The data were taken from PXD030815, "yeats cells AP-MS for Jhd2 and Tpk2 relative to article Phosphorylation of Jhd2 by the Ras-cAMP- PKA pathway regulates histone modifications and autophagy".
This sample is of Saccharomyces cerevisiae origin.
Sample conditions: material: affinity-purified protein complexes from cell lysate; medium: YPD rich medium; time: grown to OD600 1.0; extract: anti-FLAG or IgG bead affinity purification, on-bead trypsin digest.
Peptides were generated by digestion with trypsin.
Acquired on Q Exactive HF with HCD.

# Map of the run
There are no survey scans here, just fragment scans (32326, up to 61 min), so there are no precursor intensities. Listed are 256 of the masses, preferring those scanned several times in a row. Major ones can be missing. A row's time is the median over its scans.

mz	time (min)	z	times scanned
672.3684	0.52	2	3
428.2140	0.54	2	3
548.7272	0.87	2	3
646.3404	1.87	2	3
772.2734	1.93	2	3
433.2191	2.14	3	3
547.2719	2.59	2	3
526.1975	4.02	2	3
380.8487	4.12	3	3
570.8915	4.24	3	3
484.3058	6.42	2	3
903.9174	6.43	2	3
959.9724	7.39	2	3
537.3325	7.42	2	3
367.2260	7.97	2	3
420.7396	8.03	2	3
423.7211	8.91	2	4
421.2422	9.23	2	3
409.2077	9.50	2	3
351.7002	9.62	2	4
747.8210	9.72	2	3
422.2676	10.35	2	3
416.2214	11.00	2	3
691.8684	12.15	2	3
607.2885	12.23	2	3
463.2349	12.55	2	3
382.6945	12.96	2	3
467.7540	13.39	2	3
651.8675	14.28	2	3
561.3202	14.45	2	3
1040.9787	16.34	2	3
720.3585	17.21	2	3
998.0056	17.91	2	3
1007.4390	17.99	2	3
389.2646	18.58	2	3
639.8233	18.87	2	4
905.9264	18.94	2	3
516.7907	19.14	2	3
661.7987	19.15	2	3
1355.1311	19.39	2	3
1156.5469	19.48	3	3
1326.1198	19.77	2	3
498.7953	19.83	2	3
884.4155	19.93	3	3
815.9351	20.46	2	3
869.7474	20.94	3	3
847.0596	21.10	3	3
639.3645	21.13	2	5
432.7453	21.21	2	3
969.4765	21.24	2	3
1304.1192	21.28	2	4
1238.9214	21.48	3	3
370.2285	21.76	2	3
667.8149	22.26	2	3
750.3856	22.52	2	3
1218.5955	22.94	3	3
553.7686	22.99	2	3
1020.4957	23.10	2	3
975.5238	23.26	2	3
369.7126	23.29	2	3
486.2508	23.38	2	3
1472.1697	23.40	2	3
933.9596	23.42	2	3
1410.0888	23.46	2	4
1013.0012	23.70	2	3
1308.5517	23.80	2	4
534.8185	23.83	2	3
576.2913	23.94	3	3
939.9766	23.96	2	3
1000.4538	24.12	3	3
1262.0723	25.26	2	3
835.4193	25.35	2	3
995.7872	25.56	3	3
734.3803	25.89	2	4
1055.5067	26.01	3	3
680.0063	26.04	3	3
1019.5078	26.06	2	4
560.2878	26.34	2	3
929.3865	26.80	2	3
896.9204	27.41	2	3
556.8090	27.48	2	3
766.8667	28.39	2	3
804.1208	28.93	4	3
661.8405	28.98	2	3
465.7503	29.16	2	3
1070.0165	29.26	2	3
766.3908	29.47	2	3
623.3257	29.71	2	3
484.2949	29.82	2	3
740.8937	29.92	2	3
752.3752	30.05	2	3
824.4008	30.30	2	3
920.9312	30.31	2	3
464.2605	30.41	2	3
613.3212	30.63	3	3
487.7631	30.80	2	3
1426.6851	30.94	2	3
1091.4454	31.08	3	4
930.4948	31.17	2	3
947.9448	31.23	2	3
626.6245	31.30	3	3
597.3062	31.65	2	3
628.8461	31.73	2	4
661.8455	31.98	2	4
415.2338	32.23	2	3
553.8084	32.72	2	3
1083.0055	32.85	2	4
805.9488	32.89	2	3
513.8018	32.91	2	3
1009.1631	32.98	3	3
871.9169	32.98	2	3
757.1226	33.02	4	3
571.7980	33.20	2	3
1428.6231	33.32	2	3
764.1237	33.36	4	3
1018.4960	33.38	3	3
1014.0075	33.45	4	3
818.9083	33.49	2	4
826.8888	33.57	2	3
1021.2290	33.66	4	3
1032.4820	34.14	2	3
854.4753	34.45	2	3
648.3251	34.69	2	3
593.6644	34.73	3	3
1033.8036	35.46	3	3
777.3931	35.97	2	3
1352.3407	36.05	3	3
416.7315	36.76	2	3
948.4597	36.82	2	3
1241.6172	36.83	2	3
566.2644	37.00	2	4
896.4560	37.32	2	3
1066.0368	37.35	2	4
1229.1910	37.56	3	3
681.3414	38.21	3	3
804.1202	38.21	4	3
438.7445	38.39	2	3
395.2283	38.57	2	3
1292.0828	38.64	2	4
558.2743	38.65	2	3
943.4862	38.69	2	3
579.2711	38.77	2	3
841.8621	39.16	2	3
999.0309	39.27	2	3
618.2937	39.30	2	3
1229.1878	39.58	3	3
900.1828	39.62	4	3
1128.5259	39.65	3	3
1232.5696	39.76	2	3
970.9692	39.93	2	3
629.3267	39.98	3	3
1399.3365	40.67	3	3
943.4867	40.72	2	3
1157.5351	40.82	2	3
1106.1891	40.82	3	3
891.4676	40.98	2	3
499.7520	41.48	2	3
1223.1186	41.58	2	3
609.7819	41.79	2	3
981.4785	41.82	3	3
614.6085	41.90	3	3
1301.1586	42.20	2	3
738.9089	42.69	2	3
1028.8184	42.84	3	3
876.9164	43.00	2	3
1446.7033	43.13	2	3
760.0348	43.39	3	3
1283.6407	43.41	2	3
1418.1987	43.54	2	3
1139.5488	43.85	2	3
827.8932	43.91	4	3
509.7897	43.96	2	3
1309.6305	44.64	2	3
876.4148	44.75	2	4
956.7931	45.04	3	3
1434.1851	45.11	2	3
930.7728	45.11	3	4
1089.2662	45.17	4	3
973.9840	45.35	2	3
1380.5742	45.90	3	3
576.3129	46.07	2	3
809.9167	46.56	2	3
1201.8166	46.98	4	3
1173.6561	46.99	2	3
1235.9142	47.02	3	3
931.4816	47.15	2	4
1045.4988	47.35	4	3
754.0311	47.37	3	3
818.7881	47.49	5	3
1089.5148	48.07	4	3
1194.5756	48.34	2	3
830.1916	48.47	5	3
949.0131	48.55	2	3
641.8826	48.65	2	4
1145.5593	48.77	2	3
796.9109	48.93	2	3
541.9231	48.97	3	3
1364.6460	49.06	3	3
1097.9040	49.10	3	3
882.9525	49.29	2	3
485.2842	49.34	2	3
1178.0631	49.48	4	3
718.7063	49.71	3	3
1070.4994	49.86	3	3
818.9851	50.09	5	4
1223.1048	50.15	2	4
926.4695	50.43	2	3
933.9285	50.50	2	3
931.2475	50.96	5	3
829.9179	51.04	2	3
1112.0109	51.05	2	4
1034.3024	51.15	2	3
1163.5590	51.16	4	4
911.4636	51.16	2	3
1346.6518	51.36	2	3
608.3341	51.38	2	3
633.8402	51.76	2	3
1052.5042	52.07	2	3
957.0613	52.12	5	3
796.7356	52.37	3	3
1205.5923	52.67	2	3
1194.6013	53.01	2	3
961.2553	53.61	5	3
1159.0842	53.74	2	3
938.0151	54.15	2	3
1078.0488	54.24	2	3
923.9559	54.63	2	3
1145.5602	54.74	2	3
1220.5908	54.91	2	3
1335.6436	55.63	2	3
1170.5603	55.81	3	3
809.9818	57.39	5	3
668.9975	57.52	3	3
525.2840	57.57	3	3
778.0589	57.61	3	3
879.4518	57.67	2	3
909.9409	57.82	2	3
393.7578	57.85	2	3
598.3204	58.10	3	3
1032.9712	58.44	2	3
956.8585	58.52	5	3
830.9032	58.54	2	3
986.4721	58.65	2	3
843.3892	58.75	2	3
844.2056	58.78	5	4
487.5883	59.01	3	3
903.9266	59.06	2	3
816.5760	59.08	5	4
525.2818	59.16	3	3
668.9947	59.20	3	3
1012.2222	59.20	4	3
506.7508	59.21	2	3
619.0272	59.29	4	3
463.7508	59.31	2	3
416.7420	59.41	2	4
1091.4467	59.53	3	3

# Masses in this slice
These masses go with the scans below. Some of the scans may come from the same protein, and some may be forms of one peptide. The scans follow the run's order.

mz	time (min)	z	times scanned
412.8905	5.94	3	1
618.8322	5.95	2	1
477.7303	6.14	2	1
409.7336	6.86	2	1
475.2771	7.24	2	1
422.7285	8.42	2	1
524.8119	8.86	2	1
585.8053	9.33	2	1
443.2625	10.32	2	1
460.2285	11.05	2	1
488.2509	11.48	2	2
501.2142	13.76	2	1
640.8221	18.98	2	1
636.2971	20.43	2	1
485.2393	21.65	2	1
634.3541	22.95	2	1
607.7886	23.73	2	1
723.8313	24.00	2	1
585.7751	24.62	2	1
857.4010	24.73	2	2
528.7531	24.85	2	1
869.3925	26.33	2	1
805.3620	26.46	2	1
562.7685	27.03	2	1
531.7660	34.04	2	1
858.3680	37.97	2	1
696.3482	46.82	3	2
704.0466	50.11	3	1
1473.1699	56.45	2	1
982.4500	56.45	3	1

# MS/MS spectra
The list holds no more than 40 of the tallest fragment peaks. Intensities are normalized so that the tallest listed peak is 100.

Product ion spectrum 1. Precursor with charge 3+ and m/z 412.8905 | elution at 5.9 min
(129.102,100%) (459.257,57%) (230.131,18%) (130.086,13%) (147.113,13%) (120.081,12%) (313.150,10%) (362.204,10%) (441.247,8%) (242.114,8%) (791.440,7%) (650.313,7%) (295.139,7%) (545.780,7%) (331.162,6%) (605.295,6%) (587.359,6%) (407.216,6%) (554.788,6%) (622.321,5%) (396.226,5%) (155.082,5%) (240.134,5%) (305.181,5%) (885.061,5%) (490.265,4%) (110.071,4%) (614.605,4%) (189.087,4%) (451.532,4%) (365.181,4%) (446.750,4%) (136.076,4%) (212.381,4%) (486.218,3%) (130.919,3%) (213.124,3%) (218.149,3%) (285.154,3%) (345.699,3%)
Annotated peaks:
- 120.081: imm F
- 129.102: y1-H2O
- 130.086: y1-NH3
- 147.113: y1
- 155.082: PG internal
- 189.087: ST internal
- 218.149: y2
- 230.131: y5++
- 240.134: b2-H2O
- 242.114: PGS internal
- 305.181: y3
- 313.150: PGSA internal
- 362.204: y4
- 396.226: y8++
- 407.216: precursor-NH3+++
- 441.247: y5-H2O
- 446.750: y9++
- 459.257: y5
- 486.218: b5-NH3
- 490.265: y10++
- 545.780: b11++
- 554.788: y11++
- 587.359: y6
- 622.321: a6
- 650.313: b6
- 791.440: y8
Match: KESTGFKPGSAK [99%]
From: Cytochrome c isoform 2 (CYC7, P00045)

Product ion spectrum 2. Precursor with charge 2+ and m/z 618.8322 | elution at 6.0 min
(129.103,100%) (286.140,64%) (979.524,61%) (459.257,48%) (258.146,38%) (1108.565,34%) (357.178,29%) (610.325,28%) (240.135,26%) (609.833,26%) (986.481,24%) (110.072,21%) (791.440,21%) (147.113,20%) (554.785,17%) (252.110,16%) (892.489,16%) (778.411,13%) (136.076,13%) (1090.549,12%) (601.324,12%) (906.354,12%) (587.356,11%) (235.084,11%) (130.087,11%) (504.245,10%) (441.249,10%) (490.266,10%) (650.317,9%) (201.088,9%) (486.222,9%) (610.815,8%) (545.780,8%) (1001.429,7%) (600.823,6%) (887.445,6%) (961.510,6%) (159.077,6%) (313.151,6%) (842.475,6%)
The same neutral mass as scan 1, at another charge and at about the same time. The peaks in common include scan 1's b6, b11++, y1, y5, y6, y8, y10++ and y11++.
Annotated peaks:
- 129.103: y1-H2O
- 130.087: y1-NH3
- 147.113: y1
- 159.077: TG internal
- 240.135: b2-H2O
- 258.146: b2
- 313.151: PGSA internal
- 441.249: y5-H2O
- 459.257: y5
- 486.222: b5-NH3
- 490.266: y10++
- 545.780: b11++
- 554.785: y11++
- 587.356: y6
- 609.833: precursor-H2O++
- 610.325: precursor-NH3++
- 650.317: b6
- 778.411: b7
- 791.440: y8
- 892.489: y9
- 961.510: y10-H2O
- 979.524: y10
- 1090.549: b11
- 1108.565: y11
Match: KESTGFKPGSAK [99%]
From: Cytochrome c isoform 2 (CYC7, P00045)

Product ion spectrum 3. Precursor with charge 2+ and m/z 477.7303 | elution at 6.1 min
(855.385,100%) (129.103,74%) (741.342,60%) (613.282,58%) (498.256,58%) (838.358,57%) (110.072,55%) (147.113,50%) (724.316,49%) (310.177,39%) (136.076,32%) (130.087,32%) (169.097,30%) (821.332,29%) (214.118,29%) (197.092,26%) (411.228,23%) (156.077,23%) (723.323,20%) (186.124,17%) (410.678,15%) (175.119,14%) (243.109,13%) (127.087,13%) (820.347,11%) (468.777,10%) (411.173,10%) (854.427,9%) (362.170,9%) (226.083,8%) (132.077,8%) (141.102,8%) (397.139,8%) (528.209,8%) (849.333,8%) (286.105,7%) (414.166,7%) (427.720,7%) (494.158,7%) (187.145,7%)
Annotated peaks:
- 129.103: y1-H2O
- 130.087: y1-NH3
- 136.076: imm Y
- 147.113: y1
- 186.124: a2
- 197.092: b2-NH3
- 214.118: b2
- 243.109: NQ internal
- 310.177: y2
- 362.170: y6-H2O++
- 411.228: y3
- 498.256: y4
- 613.282: y5
- 724.316: y6-NH3
- 741.342: y6
- 838.358: y7-NH3
- 855.385: y7
Match: VNQDSTYK [99%]
From: Large ribosomal subunit protein eL15A (RPL15A, P05748) (or a close relative)

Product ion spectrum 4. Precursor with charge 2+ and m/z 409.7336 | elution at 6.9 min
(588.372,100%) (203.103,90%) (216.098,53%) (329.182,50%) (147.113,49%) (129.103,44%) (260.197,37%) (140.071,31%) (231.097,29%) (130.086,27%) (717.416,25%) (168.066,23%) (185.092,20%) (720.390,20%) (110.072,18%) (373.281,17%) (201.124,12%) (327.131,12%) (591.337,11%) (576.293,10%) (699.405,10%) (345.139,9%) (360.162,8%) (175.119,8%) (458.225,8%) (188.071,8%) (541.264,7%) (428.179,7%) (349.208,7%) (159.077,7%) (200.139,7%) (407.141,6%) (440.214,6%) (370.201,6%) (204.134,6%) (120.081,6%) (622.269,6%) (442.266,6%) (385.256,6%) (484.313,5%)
Annotated peaks:
- 129.103: y1-H2O
- 130.086: y1-NH3
- 147.113: y1
- 203.103: a2
- 216.098: SQ internal
- 231.097: b2
- 260.197: y2
- 327.131: ESQ-H2O internal
- 329.182: SQI internal
- 345.139: ESQ internal
- 373.281: y3
- 428.179: b4-H2O
- 442.266: SQII internal
- 458.225: ESQI internal
- 484.313: y4-NH3
- 541.264: b5-H2O
- 588.372: y5
- 699.405: y6-H2O
- 717.416: y6
Match: TESQIIK [99%]
From: Zuotin (ZUO1, P32527) (or a close relative)

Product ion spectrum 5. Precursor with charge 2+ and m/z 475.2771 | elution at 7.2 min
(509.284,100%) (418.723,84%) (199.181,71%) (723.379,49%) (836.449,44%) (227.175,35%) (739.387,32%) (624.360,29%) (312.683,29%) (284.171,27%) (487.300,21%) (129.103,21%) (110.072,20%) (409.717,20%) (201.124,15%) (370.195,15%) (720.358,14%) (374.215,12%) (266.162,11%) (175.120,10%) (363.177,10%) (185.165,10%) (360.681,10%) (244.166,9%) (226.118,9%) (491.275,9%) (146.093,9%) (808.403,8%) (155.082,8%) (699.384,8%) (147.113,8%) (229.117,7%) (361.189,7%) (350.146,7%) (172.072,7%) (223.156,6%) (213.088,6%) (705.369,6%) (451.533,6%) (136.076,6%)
Annotated peaks:
- 110.072: imm H
- 129.103: y1-H2O
- 147.113: y1
- 199.181: a2
- 213.088: DP internal
- 226.118: PQ internal
- 227.175: b2
- 266.162: y2-H2O
- 284.171: y2
- 363.177: PQH internal
- 491.275: y4-H2O
- 509.284: y4
- 705.369: y6-H2O
- 723.379: y6
Match: ILVDPQHK [99%]
From: Large ribosomal subunit protein eL15A (RPL15A, P05748) (or a close relative)

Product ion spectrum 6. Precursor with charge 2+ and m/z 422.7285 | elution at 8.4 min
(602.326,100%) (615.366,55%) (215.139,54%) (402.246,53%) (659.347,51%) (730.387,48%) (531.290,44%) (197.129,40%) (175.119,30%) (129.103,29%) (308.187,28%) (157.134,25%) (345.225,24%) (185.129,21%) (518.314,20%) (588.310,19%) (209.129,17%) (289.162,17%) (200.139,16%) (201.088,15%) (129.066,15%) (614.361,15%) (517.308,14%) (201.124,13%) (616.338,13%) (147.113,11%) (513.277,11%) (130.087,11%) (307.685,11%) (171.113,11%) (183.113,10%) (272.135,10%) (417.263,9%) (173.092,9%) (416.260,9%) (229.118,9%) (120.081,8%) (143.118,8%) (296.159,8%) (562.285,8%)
Annotated peaks:
- 175.119: y1
- 215.139: a2
- 272.135: y2-NH3
- 289.162: y2
- 296.159: b3-H2O
- 402.246: y3
- 513.277: y4-H2O
- 531.290: y4
- 602.326: y5
Match: EIAEINR [80%]; EIAELNR [15%]
These differ only by I and L, which have the same mass.
From: Keratin, type II cytoskeletal 6A (KRT6A, P02538, Homo sapiens) (or a close relative), a common contaminant

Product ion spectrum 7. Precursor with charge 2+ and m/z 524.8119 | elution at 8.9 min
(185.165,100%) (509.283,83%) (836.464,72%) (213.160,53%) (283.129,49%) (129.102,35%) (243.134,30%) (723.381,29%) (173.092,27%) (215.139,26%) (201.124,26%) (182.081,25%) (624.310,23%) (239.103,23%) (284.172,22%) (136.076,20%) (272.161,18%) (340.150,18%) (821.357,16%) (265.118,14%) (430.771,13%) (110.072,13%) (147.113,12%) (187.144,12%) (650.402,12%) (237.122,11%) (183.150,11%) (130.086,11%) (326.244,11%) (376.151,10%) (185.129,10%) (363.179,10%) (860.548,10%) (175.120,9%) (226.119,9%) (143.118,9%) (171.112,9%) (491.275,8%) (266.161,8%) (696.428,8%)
Against scan 5, the neutral mass is about 99.07 Da heavier. Recurring here: that scan's y1, y2, y4 and y6. Moved by the same mass: that scan's b2 to 326.244 (b3 here).
Annotated peaks:
- 110.072: imm H
- 129.102: y1-H2O
- 130.086: y1-NH3
- 147.113: y1
- 185.165: a2
- 213.160: b2
- 226.119: PQ internal
- 266.161: y2-H2O
- 284.172: y2
- 326.244: b3
- 363.179: PQH internal
- 491.275: y4-H2O
- 509.283: y4
- 624.310: y5
- 723.381: y6
- 836.464: y7
Match: VILVDPQHK [99%]
From: Large ribosomal subunit protein eL15A (RPL15A, P05748) (or a close relative)

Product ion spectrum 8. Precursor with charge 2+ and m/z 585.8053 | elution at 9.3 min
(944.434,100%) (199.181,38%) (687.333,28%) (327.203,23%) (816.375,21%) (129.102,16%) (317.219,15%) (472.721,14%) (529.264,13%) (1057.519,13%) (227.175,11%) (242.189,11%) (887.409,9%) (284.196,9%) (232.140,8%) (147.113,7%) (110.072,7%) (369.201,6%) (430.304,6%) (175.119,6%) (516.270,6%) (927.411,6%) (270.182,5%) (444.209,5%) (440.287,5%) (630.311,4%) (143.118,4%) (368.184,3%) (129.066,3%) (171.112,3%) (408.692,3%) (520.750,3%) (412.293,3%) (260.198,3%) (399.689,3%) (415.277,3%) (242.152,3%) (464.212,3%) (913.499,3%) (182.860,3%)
Annotated peaks:
- 110.072: imm H
- 129.066: GA internal
- 143.118: LG-CO internal
- 171.112: LG internal
- 175.119: y1
- 199.181: a2
- 227.175: b2
- 232.140: y2
- 242.152: LGA internal
- 284.196: b3
- 369.201: y3
- 399.689: y7-H2O++
- 408.692: y7++
- 444.209: y8++
- 464.212: y9-NH3++
- 472.721: y9++
- 516.270: y4
- 520.750: y10-NH3++
- 529.264: y10++
- 630.311: y5
- 687.333: y6
- 816.375: y7
- 887.409: y8
- 927.411: y9-NH3
- 944.434: y9
- 1057.519: y10
Match: ILGAEGNFHGR [99%]
From: Ornithine aminotransferase (CAR2, P07991)

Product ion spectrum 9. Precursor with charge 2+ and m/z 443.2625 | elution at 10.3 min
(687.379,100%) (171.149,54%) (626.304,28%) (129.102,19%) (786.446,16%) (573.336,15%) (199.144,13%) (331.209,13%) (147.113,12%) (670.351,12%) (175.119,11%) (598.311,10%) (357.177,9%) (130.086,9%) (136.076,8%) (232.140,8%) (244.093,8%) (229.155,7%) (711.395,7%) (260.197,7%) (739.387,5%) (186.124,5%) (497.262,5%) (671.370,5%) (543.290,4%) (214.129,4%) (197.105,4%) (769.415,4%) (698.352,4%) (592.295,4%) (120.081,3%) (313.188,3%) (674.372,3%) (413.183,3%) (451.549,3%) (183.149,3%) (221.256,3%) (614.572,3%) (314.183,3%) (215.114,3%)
Annotated peaks:
- 171.149: a2
- 175.119: y1
- 199.144: b2
- 214.129: y2-H2O
- 215.114: y2-NH3
- 232.140: y2
- 244.093: NE internal
- 313.188: b3
- 314.183: y3-NH3
- 331.209: y3
- 357.177: NEL internal
- 573.336: y5
- 670.351: y6-NH3
- 687.379: y6
- 769.415: y7-NH3
- 786.446: y7
Match: VVNELVGR [99%]
From: Alpha,alpha-trehalose-phosphate synthase [UDP-forming] 56 kDa subunit (TPS1, Q00764)

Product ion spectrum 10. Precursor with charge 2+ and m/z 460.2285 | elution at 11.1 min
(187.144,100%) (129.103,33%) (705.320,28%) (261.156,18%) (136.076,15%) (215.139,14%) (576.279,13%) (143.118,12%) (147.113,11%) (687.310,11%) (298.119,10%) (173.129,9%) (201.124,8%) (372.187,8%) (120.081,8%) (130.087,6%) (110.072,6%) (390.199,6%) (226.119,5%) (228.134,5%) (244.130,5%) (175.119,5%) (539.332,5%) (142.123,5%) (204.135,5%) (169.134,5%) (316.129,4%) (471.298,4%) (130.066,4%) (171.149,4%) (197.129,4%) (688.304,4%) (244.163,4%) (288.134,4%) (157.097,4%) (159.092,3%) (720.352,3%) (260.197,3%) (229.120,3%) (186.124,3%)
Annotated peaks:
- 129.103: y1-H2O
- 130.087: y1-NH3
- 147.113: y1
- 159.092: imm W
- 187.144: a2
- 197.129: b2-H2O
- 215.139: b2
- 244.130: y2-NH3
- 261.156: y2
- 288.134: EW-CO internal
- 298.119: EW-H2O internal
- 316.129: EW internal
- 372.187: y3-H2O
- 390.199: y3
- 576.279: y4
- 687.310: y5-H2O
- 705.320: y5
Match: TIEWENK [99%]
From: Ornithine aminotransferase (CAR2, P07991)

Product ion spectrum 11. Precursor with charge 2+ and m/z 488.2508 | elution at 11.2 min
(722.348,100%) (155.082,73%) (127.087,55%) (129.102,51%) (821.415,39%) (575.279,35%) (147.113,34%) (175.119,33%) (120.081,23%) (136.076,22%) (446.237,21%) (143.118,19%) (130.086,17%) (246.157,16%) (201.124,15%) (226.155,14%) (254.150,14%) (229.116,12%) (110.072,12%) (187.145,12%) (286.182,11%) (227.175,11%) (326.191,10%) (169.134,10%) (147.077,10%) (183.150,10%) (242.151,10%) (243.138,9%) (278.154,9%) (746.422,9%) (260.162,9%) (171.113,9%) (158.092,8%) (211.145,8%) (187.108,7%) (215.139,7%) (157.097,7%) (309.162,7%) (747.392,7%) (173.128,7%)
Annotated peaks:
- 120.081: imm F
- 127.087: a2
- 155.082: b2
- 158.092: y1-NH3
- 175.119: y1
- 226.155: a3
- 246.157: y2
- 254.150: b3
- 446.237: y4
- 575.279: y5
- 722.348: y6
- 821.415: y7
Match: GPVFEAEAR [90%]
From: Zuotin (ZUO1, P32527)

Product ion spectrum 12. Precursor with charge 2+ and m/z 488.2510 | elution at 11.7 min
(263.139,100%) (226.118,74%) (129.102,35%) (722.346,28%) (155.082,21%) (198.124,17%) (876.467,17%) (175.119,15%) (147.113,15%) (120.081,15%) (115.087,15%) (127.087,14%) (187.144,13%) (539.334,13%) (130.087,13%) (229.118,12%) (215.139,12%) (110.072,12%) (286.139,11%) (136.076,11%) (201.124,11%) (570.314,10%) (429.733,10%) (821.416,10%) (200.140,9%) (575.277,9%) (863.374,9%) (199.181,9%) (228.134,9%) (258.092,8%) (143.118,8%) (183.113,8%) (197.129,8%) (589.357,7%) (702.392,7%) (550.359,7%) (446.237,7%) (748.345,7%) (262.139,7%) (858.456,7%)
The same precursor as scan 11. Shared peaks include that scan's b2, y1, y4, y5, y6 and y7.
Annotated peaks:
- 120.081: imm F
- 127.087: a2
- 155.082: b2
- 175.119: y1
- 446.237: y4
- 575.277: y5
- 722.346: y6
- 821.416: y7
Match: GPVFEAEAR [90%]
From: Zuotin (ZUO1, P32527)

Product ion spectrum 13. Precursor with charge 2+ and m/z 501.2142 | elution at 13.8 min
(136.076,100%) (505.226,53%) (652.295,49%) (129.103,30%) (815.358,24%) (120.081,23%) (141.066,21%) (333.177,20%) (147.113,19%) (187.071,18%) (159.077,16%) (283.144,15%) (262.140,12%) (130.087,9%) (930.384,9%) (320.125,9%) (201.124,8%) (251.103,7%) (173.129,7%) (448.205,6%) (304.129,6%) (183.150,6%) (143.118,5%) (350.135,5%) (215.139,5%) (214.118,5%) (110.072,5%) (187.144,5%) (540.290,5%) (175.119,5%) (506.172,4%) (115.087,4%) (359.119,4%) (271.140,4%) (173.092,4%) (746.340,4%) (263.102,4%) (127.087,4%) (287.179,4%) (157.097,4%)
Annotated peaks:
- 120.081: imm F
- 129.103: y1-H2O
- 130.087: y1-NH3
- 136.076: imm Y
- 147.113: y1
- 159.077: a2
- 187.071: b2
- 262.140: y2
- 320.125: FGD internal
- 333.177: y3
- 350.135: b3
- 359.119: GDAD internal
- 448.205: y4
- 505.226: y5
- 652.295: y6
- 815.358: y7
- 930.384: y8
Match: ADYFGDADK [99%]
From: Zuotin (ZUO1, P32527)

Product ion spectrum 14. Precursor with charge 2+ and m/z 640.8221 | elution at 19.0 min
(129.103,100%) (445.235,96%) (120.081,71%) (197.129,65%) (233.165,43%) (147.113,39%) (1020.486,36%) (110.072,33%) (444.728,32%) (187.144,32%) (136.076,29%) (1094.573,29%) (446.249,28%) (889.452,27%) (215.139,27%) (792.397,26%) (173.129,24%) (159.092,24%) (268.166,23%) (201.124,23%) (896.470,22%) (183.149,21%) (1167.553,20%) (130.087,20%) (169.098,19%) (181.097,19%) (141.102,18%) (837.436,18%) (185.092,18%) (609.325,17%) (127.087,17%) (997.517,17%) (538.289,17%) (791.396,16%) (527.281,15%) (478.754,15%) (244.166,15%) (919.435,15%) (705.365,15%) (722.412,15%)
Annotated peaks:
- 129.103: y1-H2O
- 130.087: y1-NH3
- 136.076: imm Y
- 147.113: y1
- 173.129: a2
- 201.124: b2
- 538.289: y4
- 609.325: y5
- 722.412: y6
- 837.436: y7
- 1167.553: y10
Match: LSNEDLAYVEK [99%]
From: Actin cytoskeleton-regulatory complex protein SLA1 (SLA1, P32790)

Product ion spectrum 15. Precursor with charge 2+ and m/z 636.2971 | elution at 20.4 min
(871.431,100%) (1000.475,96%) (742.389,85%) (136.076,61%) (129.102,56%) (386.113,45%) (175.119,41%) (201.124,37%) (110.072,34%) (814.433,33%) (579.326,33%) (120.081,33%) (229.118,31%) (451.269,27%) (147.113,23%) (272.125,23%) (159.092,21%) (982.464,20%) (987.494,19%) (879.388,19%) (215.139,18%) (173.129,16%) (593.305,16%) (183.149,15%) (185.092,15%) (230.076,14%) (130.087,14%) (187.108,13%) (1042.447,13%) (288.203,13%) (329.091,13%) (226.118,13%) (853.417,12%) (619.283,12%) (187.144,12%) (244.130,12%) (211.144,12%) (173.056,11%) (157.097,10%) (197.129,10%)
Annotated peaks:
- 136.076: imm Y
- 173.056: b2
- 175.119: y1
- 201.124: VE-CO internal
- 229.118: VE internal
- 244.130: a3
- 272.125: b3
- 288.203: y2
- 451.269: y3
- 579.326: y4
- 742.389: y5
- 853.417: y6-H2O
- 871.431: y6
- 982.464: y7-H2O
- 1000.475: y7
Match: GDVEEYQYLR [99%]
From: Alpha,alpha-trehalose-phosphate synthase [UDP-forming] 56 kDa subunit (TPS1, Q00764)

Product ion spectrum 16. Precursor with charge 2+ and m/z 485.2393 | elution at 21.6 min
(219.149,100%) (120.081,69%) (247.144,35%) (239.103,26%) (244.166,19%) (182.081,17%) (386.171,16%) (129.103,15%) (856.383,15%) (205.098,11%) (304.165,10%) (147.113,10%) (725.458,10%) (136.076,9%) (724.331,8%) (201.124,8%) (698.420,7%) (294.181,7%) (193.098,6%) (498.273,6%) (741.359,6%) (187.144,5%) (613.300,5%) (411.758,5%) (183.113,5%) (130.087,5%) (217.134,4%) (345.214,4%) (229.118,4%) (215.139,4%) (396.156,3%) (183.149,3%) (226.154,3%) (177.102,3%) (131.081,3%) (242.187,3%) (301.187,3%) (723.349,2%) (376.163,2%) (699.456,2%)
Annotated peaks:
- 120.081: imm F
- 129.103: y1-H2O
- 130.087: y1-NH3
- 147.113: y1
- 201.124: a2
- 229.118: b2
- 294.181: y2
- 498.273: y4
- 613.300: y5
- 723.349: y6-H2O
- 724.331: y6-NH3
- 741.359: y6
- 856.383: y7
Match: LDQDGFFK [99%]
From: Zuotin (ZUO1, P32527)

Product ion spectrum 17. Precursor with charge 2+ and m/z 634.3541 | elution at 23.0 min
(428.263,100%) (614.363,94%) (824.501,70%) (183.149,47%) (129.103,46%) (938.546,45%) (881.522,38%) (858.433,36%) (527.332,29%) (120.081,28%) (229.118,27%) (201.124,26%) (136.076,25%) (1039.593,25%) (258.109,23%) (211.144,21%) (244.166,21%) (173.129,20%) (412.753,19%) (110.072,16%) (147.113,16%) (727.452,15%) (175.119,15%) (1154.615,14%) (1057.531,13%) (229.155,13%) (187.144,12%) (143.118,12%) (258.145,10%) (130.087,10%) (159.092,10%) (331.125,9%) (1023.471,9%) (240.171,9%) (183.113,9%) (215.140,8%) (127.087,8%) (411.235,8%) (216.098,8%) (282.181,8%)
Annotated peaks:
- 175.119: y1
- 183.149: PI-CO internal
- 201.124: a2
- 211.144: PI internal
- 216.098: TGG internal
- 229.118: b2
- 331.125: DTGG internal
- 411.235: y4-NH3
- 412.753: y8++
- 428.263: y4
- 527.332: y5
- 614.363: y6
- 727.452: y7
- 824.501: y8
- 881.522: y9
- 938.546: y10
- 1039.593: y11
- 1154.615: y12
Match: LDTGGPISVPVGR [99%]
From: ATP synthase subunit beta, mitochondrial (ATP2, P00830)

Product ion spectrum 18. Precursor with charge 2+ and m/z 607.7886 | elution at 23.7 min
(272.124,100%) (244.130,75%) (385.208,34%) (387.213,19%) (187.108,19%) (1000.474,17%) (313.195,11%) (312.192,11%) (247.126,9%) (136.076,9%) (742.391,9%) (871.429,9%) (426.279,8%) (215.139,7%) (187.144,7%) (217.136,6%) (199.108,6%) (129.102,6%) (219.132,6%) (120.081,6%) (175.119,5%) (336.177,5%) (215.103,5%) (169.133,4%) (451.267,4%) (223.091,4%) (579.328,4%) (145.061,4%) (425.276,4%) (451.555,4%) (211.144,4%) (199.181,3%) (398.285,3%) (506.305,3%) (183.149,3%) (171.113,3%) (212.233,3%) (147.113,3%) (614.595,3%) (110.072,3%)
Relative to scan 15, this peptide measures about 57.02 Da lighter. The peaks in common include that scan's y1, y3, y4, y5, y6 and y7. Moved by the same mass: that scan's b3 to 215.103 (b2 here).
Annotated peaks:
- 136.076: imm Y
- 175.119: y1
- 187.108: a2
- 215.103: b2
- 451.267: y3
- 579.328: y4
- 742.391: y5
- 871.429: y6
- 1000.474: y7
Match: DVEEYQYLR [95%]
From: Alpha,alpha-trehalose-phosphate synthase [UDP-forming] 56 kDa subunit (TPS1, Q00764)

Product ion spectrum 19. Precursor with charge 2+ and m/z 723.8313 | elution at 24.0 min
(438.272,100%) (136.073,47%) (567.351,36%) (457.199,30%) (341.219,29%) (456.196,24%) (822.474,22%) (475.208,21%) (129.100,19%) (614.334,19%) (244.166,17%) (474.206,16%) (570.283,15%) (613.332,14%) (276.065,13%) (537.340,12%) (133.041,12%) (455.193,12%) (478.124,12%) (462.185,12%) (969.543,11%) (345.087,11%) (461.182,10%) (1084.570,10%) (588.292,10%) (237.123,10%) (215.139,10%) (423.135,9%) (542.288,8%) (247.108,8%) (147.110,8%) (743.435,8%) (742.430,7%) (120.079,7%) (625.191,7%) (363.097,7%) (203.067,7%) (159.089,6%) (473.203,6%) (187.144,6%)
Annotated peaks:
- 120.079: imm F
- 147.110: y1
- 203.067: b2
- 244.166: y2
- 276.065: C(+57.02)D internal
- 341.219: y3
- 345.087: b3-H2O
- 363.097: b3
- 423.135: C(+57.02)DF internal
- 438.272: y4
- 478.124: b4
- 537.340: y5
- 625.191: b5
- 822.474: y8
- 969.543: y9
- 1084.570: y10
Match: DSC(+57.02)DFVADVPPPK [99%]
From: Zuotin (ZUO1, P32527)

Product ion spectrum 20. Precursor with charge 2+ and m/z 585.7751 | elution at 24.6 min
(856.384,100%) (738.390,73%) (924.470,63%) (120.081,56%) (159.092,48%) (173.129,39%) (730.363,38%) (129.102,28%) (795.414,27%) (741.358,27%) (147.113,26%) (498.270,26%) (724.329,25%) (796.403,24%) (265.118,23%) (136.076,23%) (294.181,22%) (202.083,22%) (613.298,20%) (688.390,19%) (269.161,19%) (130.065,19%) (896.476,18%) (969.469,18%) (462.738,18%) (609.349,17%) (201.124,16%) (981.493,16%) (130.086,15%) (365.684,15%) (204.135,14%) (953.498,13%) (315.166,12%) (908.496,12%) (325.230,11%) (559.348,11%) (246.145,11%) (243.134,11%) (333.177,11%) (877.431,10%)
Compared with scan 16, this peptide measures about 201.07 Da heavier. The peaks in common include that scan's y1, y2, y4, y5, y6 and y7.
Annotated peaks:
- 120.081: imm F
- 129.102: y1-H2O
- 130.086: y1-NH3
- 147.113: y1
- 202.083: b3
- 294.181: y2
- 315.166: b4
- 498.270: y4
- 613.298: y5
- 724.329: y6-NH3
- 741.358: y6
- 856.384: y7
- 969.469: y8
Match: GGSLDQDGFFK [99%]
From: Zuotin (ZUO1, P32527)

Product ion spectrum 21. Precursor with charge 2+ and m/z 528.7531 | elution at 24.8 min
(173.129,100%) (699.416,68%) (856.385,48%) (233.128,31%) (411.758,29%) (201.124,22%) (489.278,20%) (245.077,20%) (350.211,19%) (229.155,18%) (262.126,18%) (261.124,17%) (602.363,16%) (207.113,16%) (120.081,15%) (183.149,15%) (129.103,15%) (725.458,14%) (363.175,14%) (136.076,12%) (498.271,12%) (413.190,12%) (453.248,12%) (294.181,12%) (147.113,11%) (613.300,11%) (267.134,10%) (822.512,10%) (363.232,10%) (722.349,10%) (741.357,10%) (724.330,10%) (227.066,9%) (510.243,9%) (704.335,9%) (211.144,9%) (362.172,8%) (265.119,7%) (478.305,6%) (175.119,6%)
Against scan 16, this peptide measures about 87.03 Da heavier. Shared peaks include that scan's y1, y2, y4, y5, y6 and y7.
Annotated peaks:
- 120.081: imm F
- 129.103: y1-H2O
- 147.113: y1
- 173.129: a2
- 201.124: b2
- 294.181: y2
- 498.271: y4
- 613.300: y5
- 724.330: y6-NH3
- 741.357: y6
- 856.385: y7
Match: SLDQDGFFK [99%]
From: Zuotin (ZUO1, P32527)

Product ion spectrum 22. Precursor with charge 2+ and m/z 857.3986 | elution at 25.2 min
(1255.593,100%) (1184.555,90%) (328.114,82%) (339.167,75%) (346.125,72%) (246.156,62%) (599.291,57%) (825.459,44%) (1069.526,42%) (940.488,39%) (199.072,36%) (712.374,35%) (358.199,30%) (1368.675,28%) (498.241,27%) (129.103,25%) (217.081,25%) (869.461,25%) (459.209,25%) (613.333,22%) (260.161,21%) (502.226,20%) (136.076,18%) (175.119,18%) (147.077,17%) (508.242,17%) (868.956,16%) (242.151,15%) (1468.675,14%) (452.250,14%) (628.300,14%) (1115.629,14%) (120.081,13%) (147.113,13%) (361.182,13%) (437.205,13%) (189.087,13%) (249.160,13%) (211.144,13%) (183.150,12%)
Annotated peaks:
- 175.119: y1
- 189.087: a2
- 199.072: b2-H2O
- 217.081: b2
- 246.156: y2
- 328.114: b3-H2O
- 346.125: b3
- 361.182: y3
- 459.209: b4
- 498.241: y4
- 599.291: y5
- 628.300: y11++
- 712.374: y6
- 825.459: y7
- 940.488: y8
- 1069.526: y9
- 1184.555: y10
- 1255.593: y11
- 1368.675: y12
Match: DTELADEDLLTHDAR [99%]
From: Zuotin (ZUO1, P32527)

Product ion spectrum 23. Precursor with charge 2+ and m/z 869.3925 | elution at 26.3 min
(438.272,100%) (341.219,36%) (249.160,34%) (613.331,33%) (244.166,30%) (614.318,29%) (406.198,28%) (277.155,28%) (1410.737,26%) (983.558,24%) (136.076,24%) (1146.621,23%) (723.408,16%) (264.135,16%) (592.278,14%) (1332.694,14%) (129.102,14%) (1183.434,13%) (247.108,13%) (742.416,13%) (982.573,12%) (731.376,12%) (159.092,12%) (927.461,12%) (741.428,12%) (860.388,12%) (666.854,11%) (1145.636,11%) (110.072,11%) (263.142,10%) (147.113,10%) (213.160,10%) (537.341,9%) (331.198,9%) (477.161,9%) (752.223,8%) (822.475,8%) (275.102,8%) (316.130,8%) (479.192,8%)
Compared with scan 19, the neutral mass is about 291.12 Da heavier. The peaks in common include that scan's y1, y2, y3, y4, y5 and y8.
Annotated peaks:
- 129.102: y1-H2O
- 136.076: imm Y
- 147.113: y1
- 244.166: y2
- 264.135: a2
- 275.102: b2-NH3
- 341.219: y3
- 438.272: y4
- 477.161: b4-NH3
- 537.341: y5
- 723.408: y7
- 752.223: b6-NH3
- 822.475: y8
- 860.388: precursor-H2O++
- 1183.434: b10-H2O
Match: QYDSC(+57.02)DFVADVPPPK [99%]
From: Zuotin (ZUO1, P32527)

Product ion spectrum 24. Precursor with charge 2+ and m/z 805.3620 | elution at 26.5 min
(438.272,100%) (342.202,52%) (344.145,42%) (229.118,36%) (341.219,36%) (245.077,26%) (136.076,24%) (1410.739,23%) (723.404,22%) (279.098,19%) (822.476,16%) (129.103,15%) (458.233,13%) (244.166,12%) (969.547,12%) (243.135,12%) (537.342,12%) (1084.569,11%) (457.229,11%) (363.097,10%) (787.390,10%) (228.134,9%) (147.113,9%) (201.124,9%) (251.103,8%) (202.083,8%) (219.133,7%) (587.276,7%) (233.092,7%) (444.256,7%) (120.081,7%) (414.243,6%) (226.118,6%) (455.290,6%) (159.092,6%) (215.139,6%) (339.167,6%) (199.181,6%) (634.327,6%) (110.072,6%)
Relative to scan 23, the neutral mass is about 128.06 Da lighter. Shared peaks include scan 23's y1, y2, y3, y4, y5, y7 and y8.
Annotated peaks:
- 120.081: imm F
- 129.103: y1-H2O
- 136.076: imm Y
- 147.113: y1
- 244.166: y2
- 251.103: a2
- 279.098: b2
- 341.219: y3
- 363.097: DSC(+57.02) internal
- 438.272: y4
- 537.342: y5
- 723.404: y7
- 822.476: y8
- 969.547: y9
- 1084.569: y10
Match: YDSC(+57.02)DFVADVPPPK [99%]
From: Zuotin (ZUO1, P32527)

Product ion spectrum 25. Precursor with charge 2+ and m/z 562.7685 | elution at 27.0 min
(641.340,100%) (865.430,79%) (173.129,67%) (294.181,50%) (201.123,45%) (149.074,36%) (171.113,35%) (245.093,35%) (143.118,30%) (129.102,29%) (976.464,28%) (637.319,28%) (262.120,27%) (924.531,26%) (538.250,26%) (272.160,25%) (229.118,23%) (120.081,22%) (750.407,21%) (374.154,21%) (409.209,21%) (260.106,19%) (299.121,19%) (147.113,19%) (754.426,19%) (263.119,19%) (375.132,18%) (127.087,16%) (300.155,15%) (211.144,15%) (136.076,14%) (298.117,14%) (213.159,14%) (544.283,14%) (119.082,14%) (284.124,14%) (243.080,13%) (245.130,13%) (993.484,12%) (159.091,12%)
Annotated peaks:
- 120.081: imm F
- 129.102: y1-H2O
- 147.113: y1
- 243.080: b2-NH3
- 260.106: b2
- 294.181: y2
- 375.132: b3
- 409.209: y3
- 538.250: y4
- 637.319: y5
- 750.407: y6
- 865.430: y7
- 976.464: y8-NH3
- 993.484: y8
Match: MQDLVEDFK [99%]
From: Keratin, type II cytoskeletal 6A (KRT6A, P02538, Homo sapiens) (or a close relative), a common contaminant

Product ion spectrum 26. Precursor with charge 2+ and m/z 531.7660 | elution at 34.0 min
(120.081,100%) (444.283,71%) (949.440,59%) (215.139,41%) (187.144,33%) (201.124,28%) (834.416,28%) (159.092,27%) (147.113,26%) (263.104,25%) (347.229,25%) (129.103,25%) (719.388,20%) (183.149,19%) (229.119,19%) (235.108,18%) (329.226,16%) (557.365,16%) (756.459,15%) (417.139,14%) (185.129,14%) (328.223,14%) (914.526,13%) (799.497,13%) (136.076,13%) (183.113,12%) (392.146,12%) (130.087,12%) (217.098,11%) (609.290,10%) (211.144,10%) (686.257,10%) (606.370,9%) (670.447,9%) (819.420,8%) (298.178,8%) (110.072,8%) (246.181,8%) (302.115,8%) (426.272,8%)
Annotated peaks:
- 129.103: y1-H2O
- 130.087: y1-NH3
- 147.113: y1
- 159.092: imm W
- 201.124: a2
- 229.119: b2
- 246.181: y2
- 347.229: y3
- 417.139: DDW internal
- 719.388: y5
- 834.416: y6
- 949.440: y7
Match: IDDWWTVK [99%]
From: Actin cytoskeleton-regulatory complex protein SLA1 (SLA1, P32790)

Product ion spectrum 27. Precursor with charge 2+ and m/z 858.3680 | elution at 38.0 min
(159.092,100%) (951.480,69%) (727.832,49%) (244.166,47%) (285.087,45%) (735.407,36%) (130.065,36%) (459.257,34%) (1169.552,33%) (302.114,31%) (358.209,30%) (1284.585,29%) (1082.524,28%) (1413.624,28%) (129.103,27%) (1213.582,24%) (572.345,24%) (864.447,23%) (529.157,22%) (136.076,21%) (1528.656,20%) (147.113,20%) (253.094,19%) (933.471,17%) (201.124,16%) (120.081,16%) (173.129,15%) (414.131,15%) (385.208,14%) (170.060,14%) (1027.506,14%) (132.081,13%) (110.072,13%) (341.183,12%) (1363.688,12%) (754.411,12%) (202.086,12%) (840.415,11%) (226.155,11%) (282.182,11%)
Annotated peaks:
- 129.103: y1-H2O
- 136.076: imm Y
- 147.113: y1
- 159.092: imm W
- 226.155: y2-H2O
- 244.166: y2
- 302.114: b2
- 341.183: y3-NH3
- 358.209: y3
- 459.257: y4
- 572.345: y5
- 735.407: y6
- 864.447: y7
- 933.471: y8-H2O
- 951.480: y8
- 1082.524: y9
- 1169.552: y10
- 1284.585: y11
- 1413.624: y12
- 1528.656: y13
Match: WDEDSMSEYLTNPK picked at isotope +1 [99%]
From: Cytochrome c isoform 2 (CYC7, P00045)

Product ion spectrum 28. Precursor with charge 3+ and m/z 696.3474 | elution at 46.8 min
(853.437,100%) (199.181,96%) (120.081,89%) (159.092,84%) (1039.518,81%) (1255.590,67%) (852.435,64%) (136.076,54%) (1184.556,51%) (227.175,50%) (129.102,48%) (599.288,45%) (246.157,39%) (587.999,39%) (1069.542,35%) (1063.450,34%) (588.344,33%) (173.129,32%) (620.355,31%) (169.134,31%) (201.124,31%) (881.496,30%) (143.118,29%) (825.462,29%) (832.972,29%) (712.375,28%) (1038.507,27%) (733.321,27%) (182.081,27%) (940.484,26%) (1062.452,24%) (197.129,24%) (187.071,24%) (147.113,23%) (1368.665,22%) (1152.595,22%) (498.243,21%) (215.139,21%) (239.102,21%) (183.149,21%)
Compared with scan 22, the neutral mass is about 373.24 Da heavier. The peaks in common include that scan's y5, y6, y7, y8, y9, y10, y11 and y12.
Annotated peaks:
- 120.081: imm F
- 199.181: a2
- 227.175: b2
- 246.157: y2
- 498.243: y4
- 599.288: y5
- 712.375: y6
- 825.462: y7
- 940.484: y8
- 1069.542: y9
- 1184.556: y10
- 1255.590: y11
- 1368.665: y12
Match: LLFDTELADEDLLTHDAR [99%]
From: Zuotin (ZUO1, P32527)

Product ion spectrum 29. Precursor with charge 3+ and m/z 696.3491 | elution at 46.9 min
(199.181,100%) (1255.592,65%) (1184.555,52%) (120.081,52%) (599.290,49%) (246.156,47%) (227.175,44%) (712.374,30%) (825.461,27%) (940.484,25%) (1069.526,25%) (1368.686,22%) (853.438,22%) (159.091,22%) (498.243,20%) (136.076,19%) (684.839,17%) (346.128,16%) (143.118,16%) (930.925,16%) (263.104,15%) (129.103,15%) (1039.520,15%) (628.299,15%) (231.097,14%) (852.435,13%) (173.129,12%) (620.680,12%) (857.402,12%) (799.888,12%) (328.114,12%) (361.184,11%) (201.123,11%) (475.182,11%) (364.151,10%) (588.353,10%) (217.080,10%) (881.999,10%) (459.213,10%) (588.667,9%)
The same precursor as scan 28 and at about the same time. Recurring here: scan 28's y5, y6, y7, y8, y9, y10, y11 and y12.
Annotated peaks:
- 120.081: imm F
- 199.181: a2
- 217.080: DT internal
- 227.175: b2
- 231.097: TE internal
- 246.156: y2
- 263.104: FD internal
- 328.114: DTE-H2O internal
- 346.128: DTE internal
- 361.184: y3
- 364.151: FDT internal
- 498.243: y4
- 599.290: y5
- 628.299: y11++
- 684.839: y12++
- 712.374: y6
- 799.888: y14++
- 825.461: y7
- 857.402: y15++
- 930.925: y16++
- 940.484: y8
- 1069.526: y9
- 1184.555: y10
- 1255.592: y11
- 1368.686: y12
Match: LLFDTELADEDLLTHDAR [99%]
From: Zuotin (ZUO1, P32527)

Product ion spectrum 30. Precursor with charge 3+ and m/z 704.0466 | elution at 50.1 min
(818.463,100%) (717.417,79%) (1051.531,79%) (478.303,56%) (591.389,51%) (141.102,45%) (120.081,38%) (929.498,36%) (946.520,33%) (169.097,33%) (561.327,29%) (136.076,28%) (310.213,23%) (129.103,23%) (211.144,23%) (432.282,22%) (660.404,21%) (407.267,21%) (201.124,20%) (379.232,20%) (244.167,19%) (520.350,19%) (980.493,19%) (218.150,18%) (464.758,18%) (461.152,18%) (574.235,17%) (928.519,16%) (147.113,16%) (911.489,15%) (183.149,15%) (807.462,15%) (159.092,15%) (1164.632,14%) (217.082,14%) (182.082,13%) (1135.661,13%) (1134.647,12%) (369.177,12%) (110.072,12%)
Annotated peaks:
- 129.103: y1-H2O
- 141.102: a2
- 147.113: y1
- 169.097: b2
- 183.149: PL-CO internal
- 201.124: y2-NH3
- 211.144: PL internal
- 217.082: SE internal
- 218.150: y2
- 310.213: PLV internal
- 379.232: b4
- 407.267: PPLV internal
- 432.282: y4
- 461.152: SEED internal
- 464.758: y9-H2O++
- 478.303: b5
- 520.350: PPLVI internal
- 561.327: y5
- 591.389: b6
- 717.417: y7
- 807.462: b8
- 818.463: y8
- 928.519: y9-H2O
- 929.498: y9-NH3
- 946.520: y9
- 1051.531: b10
Match: APPLVISEEDLQTGVETIAK [99%]
From: Ornithine aminotransferase (CAR2, P07991)

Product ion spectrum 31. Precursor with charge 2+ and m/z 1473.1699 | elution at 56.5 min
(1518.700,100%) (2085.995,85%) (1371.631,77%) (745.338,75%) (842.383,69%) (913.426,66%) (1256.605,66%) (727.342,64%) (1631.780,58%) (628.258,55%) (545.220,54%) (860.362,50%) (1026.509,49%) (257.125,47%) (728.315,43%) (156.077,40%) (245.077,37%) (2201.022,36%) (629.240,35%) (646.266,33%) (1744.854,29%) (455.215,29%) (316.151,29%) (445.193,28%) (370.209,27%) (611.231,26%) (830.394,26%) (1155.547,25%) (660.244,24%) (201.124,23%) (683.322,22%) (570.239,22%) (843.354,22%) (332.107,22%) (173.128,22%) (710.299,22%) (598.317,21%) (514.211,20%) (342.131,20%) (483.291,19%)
Annotated peaks:
- 156.077: y1
- 173.128: a2
- 201.124: b2
- 245.077: DE internal
- 257.125: y2
- 316.151: b3
- 332.107: DES internal
- 342.131: PDE internal
- 370.209: y3
- 445.193: b4
- 455.215: PDEL internal
- 483.291: y4
- 514.211: b5-H2O
- 598.317: y5
- 628.258: b6-H2O
- 629.240: b6-NH3
- 646.266: b6
- 728.315: b7-NH3
- 745.338: b7
- 842.383: y7
- 860.362: b8
- 913.426: y8
- 1026.509: y9
- 1155.547: y10
- 1256.605: y11
- 1371.631: y12
- 1518.700: y13
- 1631.780: y14
- 1744.854: y15
- 2085.995: y18
- 2201.022: y19
Match: TVDESNVDPDELLFDTELADEDLLTH [99%]
From: Zuotin (ZUO1, P32527)

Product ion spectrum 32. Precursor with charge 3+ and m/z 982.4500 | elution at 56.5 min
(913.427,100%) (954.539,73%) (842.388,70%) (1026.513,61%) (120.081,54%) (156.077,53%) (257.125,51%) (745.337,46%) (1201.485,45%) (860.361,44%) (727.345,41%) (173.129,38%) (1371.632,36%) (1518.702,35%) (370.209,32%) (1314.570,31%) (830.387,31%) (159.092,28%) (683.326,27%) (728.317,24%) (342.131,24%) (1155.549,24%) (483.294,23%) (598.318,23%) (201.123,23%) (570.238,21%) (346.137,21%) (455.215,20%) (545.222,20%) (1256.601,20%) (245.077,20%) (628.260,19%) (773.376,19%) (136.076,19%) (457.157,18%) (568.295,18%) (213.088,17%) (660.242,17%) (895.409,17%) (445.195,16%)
The same neutral mass as scan 31, in a different charge state and at about the same time. Recurring here: scan 31's y5, y7, y8, y9, y10, y11, y12 and y13.
Annotated peaks:
- 120.081: imm F
- 156.077: y1
- 173.129: a2
- 201.123: b2
- 213.088: DP internal
- 245.077: DE internal
- 257.125: y2
- 342.131: PDE internal
- 370.209: y3
- 445.195: b4
- 455.215: PDEL internal
- 457.157: DPDE internal
- 483.294: y4
- 568.295: PDELL internal
- 598.318: y5
- 628.260: b6-H2O
- 728.317: b7-NH3
- 745.337: b7
- 842.388: y7
- 860.361: b8
- 895.409: y8-H2O
- 913.427: y8
- 1026.513: y9
- 1155.549: y10
- 1201.485: b11
- 1256.601: y11
- 1314.570: b12
- 1371.632: y12
- 1518.702: y13
Match: TVDESNVDPDELLFDTELADEDLLTH [99%]
From: Zuotin (ZUO1, P32527)

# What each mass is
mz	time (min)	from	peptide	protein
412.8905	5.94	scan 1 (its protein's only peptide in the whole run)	KESTGFKPGSAK	CYC7 (rests on one peptide)
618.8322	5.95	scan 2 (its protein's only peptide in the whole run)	KESTGFKPGSAK	CYC7 (rests on one peptide)
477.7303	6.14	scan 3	VNQDSTYK	RPL15A (or a close relative)
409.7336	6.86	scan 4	TESQIIK	ZUO1 (or a close relative)
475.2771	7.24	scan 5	ILVDPQHK	RPL15A (or a close relative)
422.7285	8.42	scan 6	EIAEINR (I or L uncertain)	KRT6A of Homo sapiens (or a close relative), a contaminant
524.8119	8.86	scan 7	VILVDPQHK	RPL15A (or a close relative)
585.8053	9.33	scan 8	ILGAEGNFHGR	CAR2
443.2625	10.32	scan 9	VVNELVGR	TPS1
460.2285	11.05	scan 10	TIEWENK	CAR2
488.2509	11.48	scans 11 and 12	GPVFEAEAR	ZUO1
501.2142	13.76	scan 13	ADYFGDADK	ZUO1
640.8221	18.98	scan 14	LSNEDLAYVEK	SLA1
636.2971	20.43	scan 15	GDVEEYQYLR	TPS1
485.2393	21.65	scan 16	LDQDGFFK	ZUO1
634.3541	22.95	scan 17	LDTGGPISVPVGR	ATP2
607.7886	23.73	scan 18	DVEEYQYLR	TPS1
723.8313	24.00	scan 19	DSC(+57.02)DFVADVPPPK	ZUO1
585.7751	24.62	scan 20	GGSLDQDGFFK	ZUO1
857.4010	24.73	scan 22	DTELADEDLLTHDAR	ZUO1
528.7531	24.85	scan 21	SLDQDGFFK	ZUO1
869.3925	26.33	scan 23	QYDSC(+57.02)DFVADVPPPK	ZUO1
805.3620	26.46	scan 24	YDSC(+57.02)DFVADVPPPK	ZUO1
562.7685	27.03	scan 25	MQDLVEDFK	KRT6A of Homo sapiens (or a close relative), a contaminant
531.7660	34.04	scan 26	IDDWWTVK	SLA1
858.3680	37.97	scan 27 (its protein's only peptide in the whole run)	WDEDSMSEYLTNPK picked at isotope +1	CYC7 (rests on one peptide)
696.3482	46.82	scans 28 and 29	LLFDTELADEDLLTHDAR	ZUO1
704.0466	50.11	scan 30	APPLVISEEDLQTGVETIAK	CAR2
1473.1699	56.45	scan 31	TVDESNVDPDELLFDTELADEDLLTH	ZUO1
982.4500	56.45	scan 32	TVDESNVDPDELLFDTELADEDLLTH	ZUO1

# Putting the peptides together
- Scans 1, 2 and 27: 2 peptides of Cytochrome c isoform 2 (CYC7, P00045). These scans cover residues 3-14 and 69-82 of its 113 residues.
- Scans 3, 5 and 7: 3 peptides of Large ribosomal subunit protein eL15A (RPL15A, P05748). These scans cover residues 121-128 and 132-140 of its 204 residues. Each could also come from a close relative.
- Scans 4, 11, 12, 13, 16, 19, 20, 21, 22, 23, 24, 28, 29, 31 and 32: 12 peptides of Zuotin (ZUO1, P32527). These scans cover residues 63-91, 112-118, 136-146, 163-177, 189-197 and 365-373 of its 433 residues. 1 of the peptides could also come from a close relative.
- Scans 6 and 25: 2 peptides of Keratin, type II cytoskeletal 6A (KRT6A, P02538, Homo sapiens), a common contaminant. These scans cover residues 242-250 and 380-386 of its 564 residues.
- Scans 8, 10 and 30: 3 peptides of Ornithine aminotransferase (CAR2, P07991). These scans cover residues 11-17, 138-148 and 400-419 of its 424 residues.
- Scans 9, 15 and 18: 3 peptides of Alpha,alpha-trehalose-phosphate synthase [UDP-forming] 56 kDa subunit (TPS1, Q00764). These scans cover residues 332-341 and 343-350 of its 495 residues.
- Scans 14 and 26: 2 peptides of Actin cytoskeleton-regulatory complex protein SLA1 (SLA1, P32790). These scans cover residues 38-45 and 538-548 of its 1244 residues.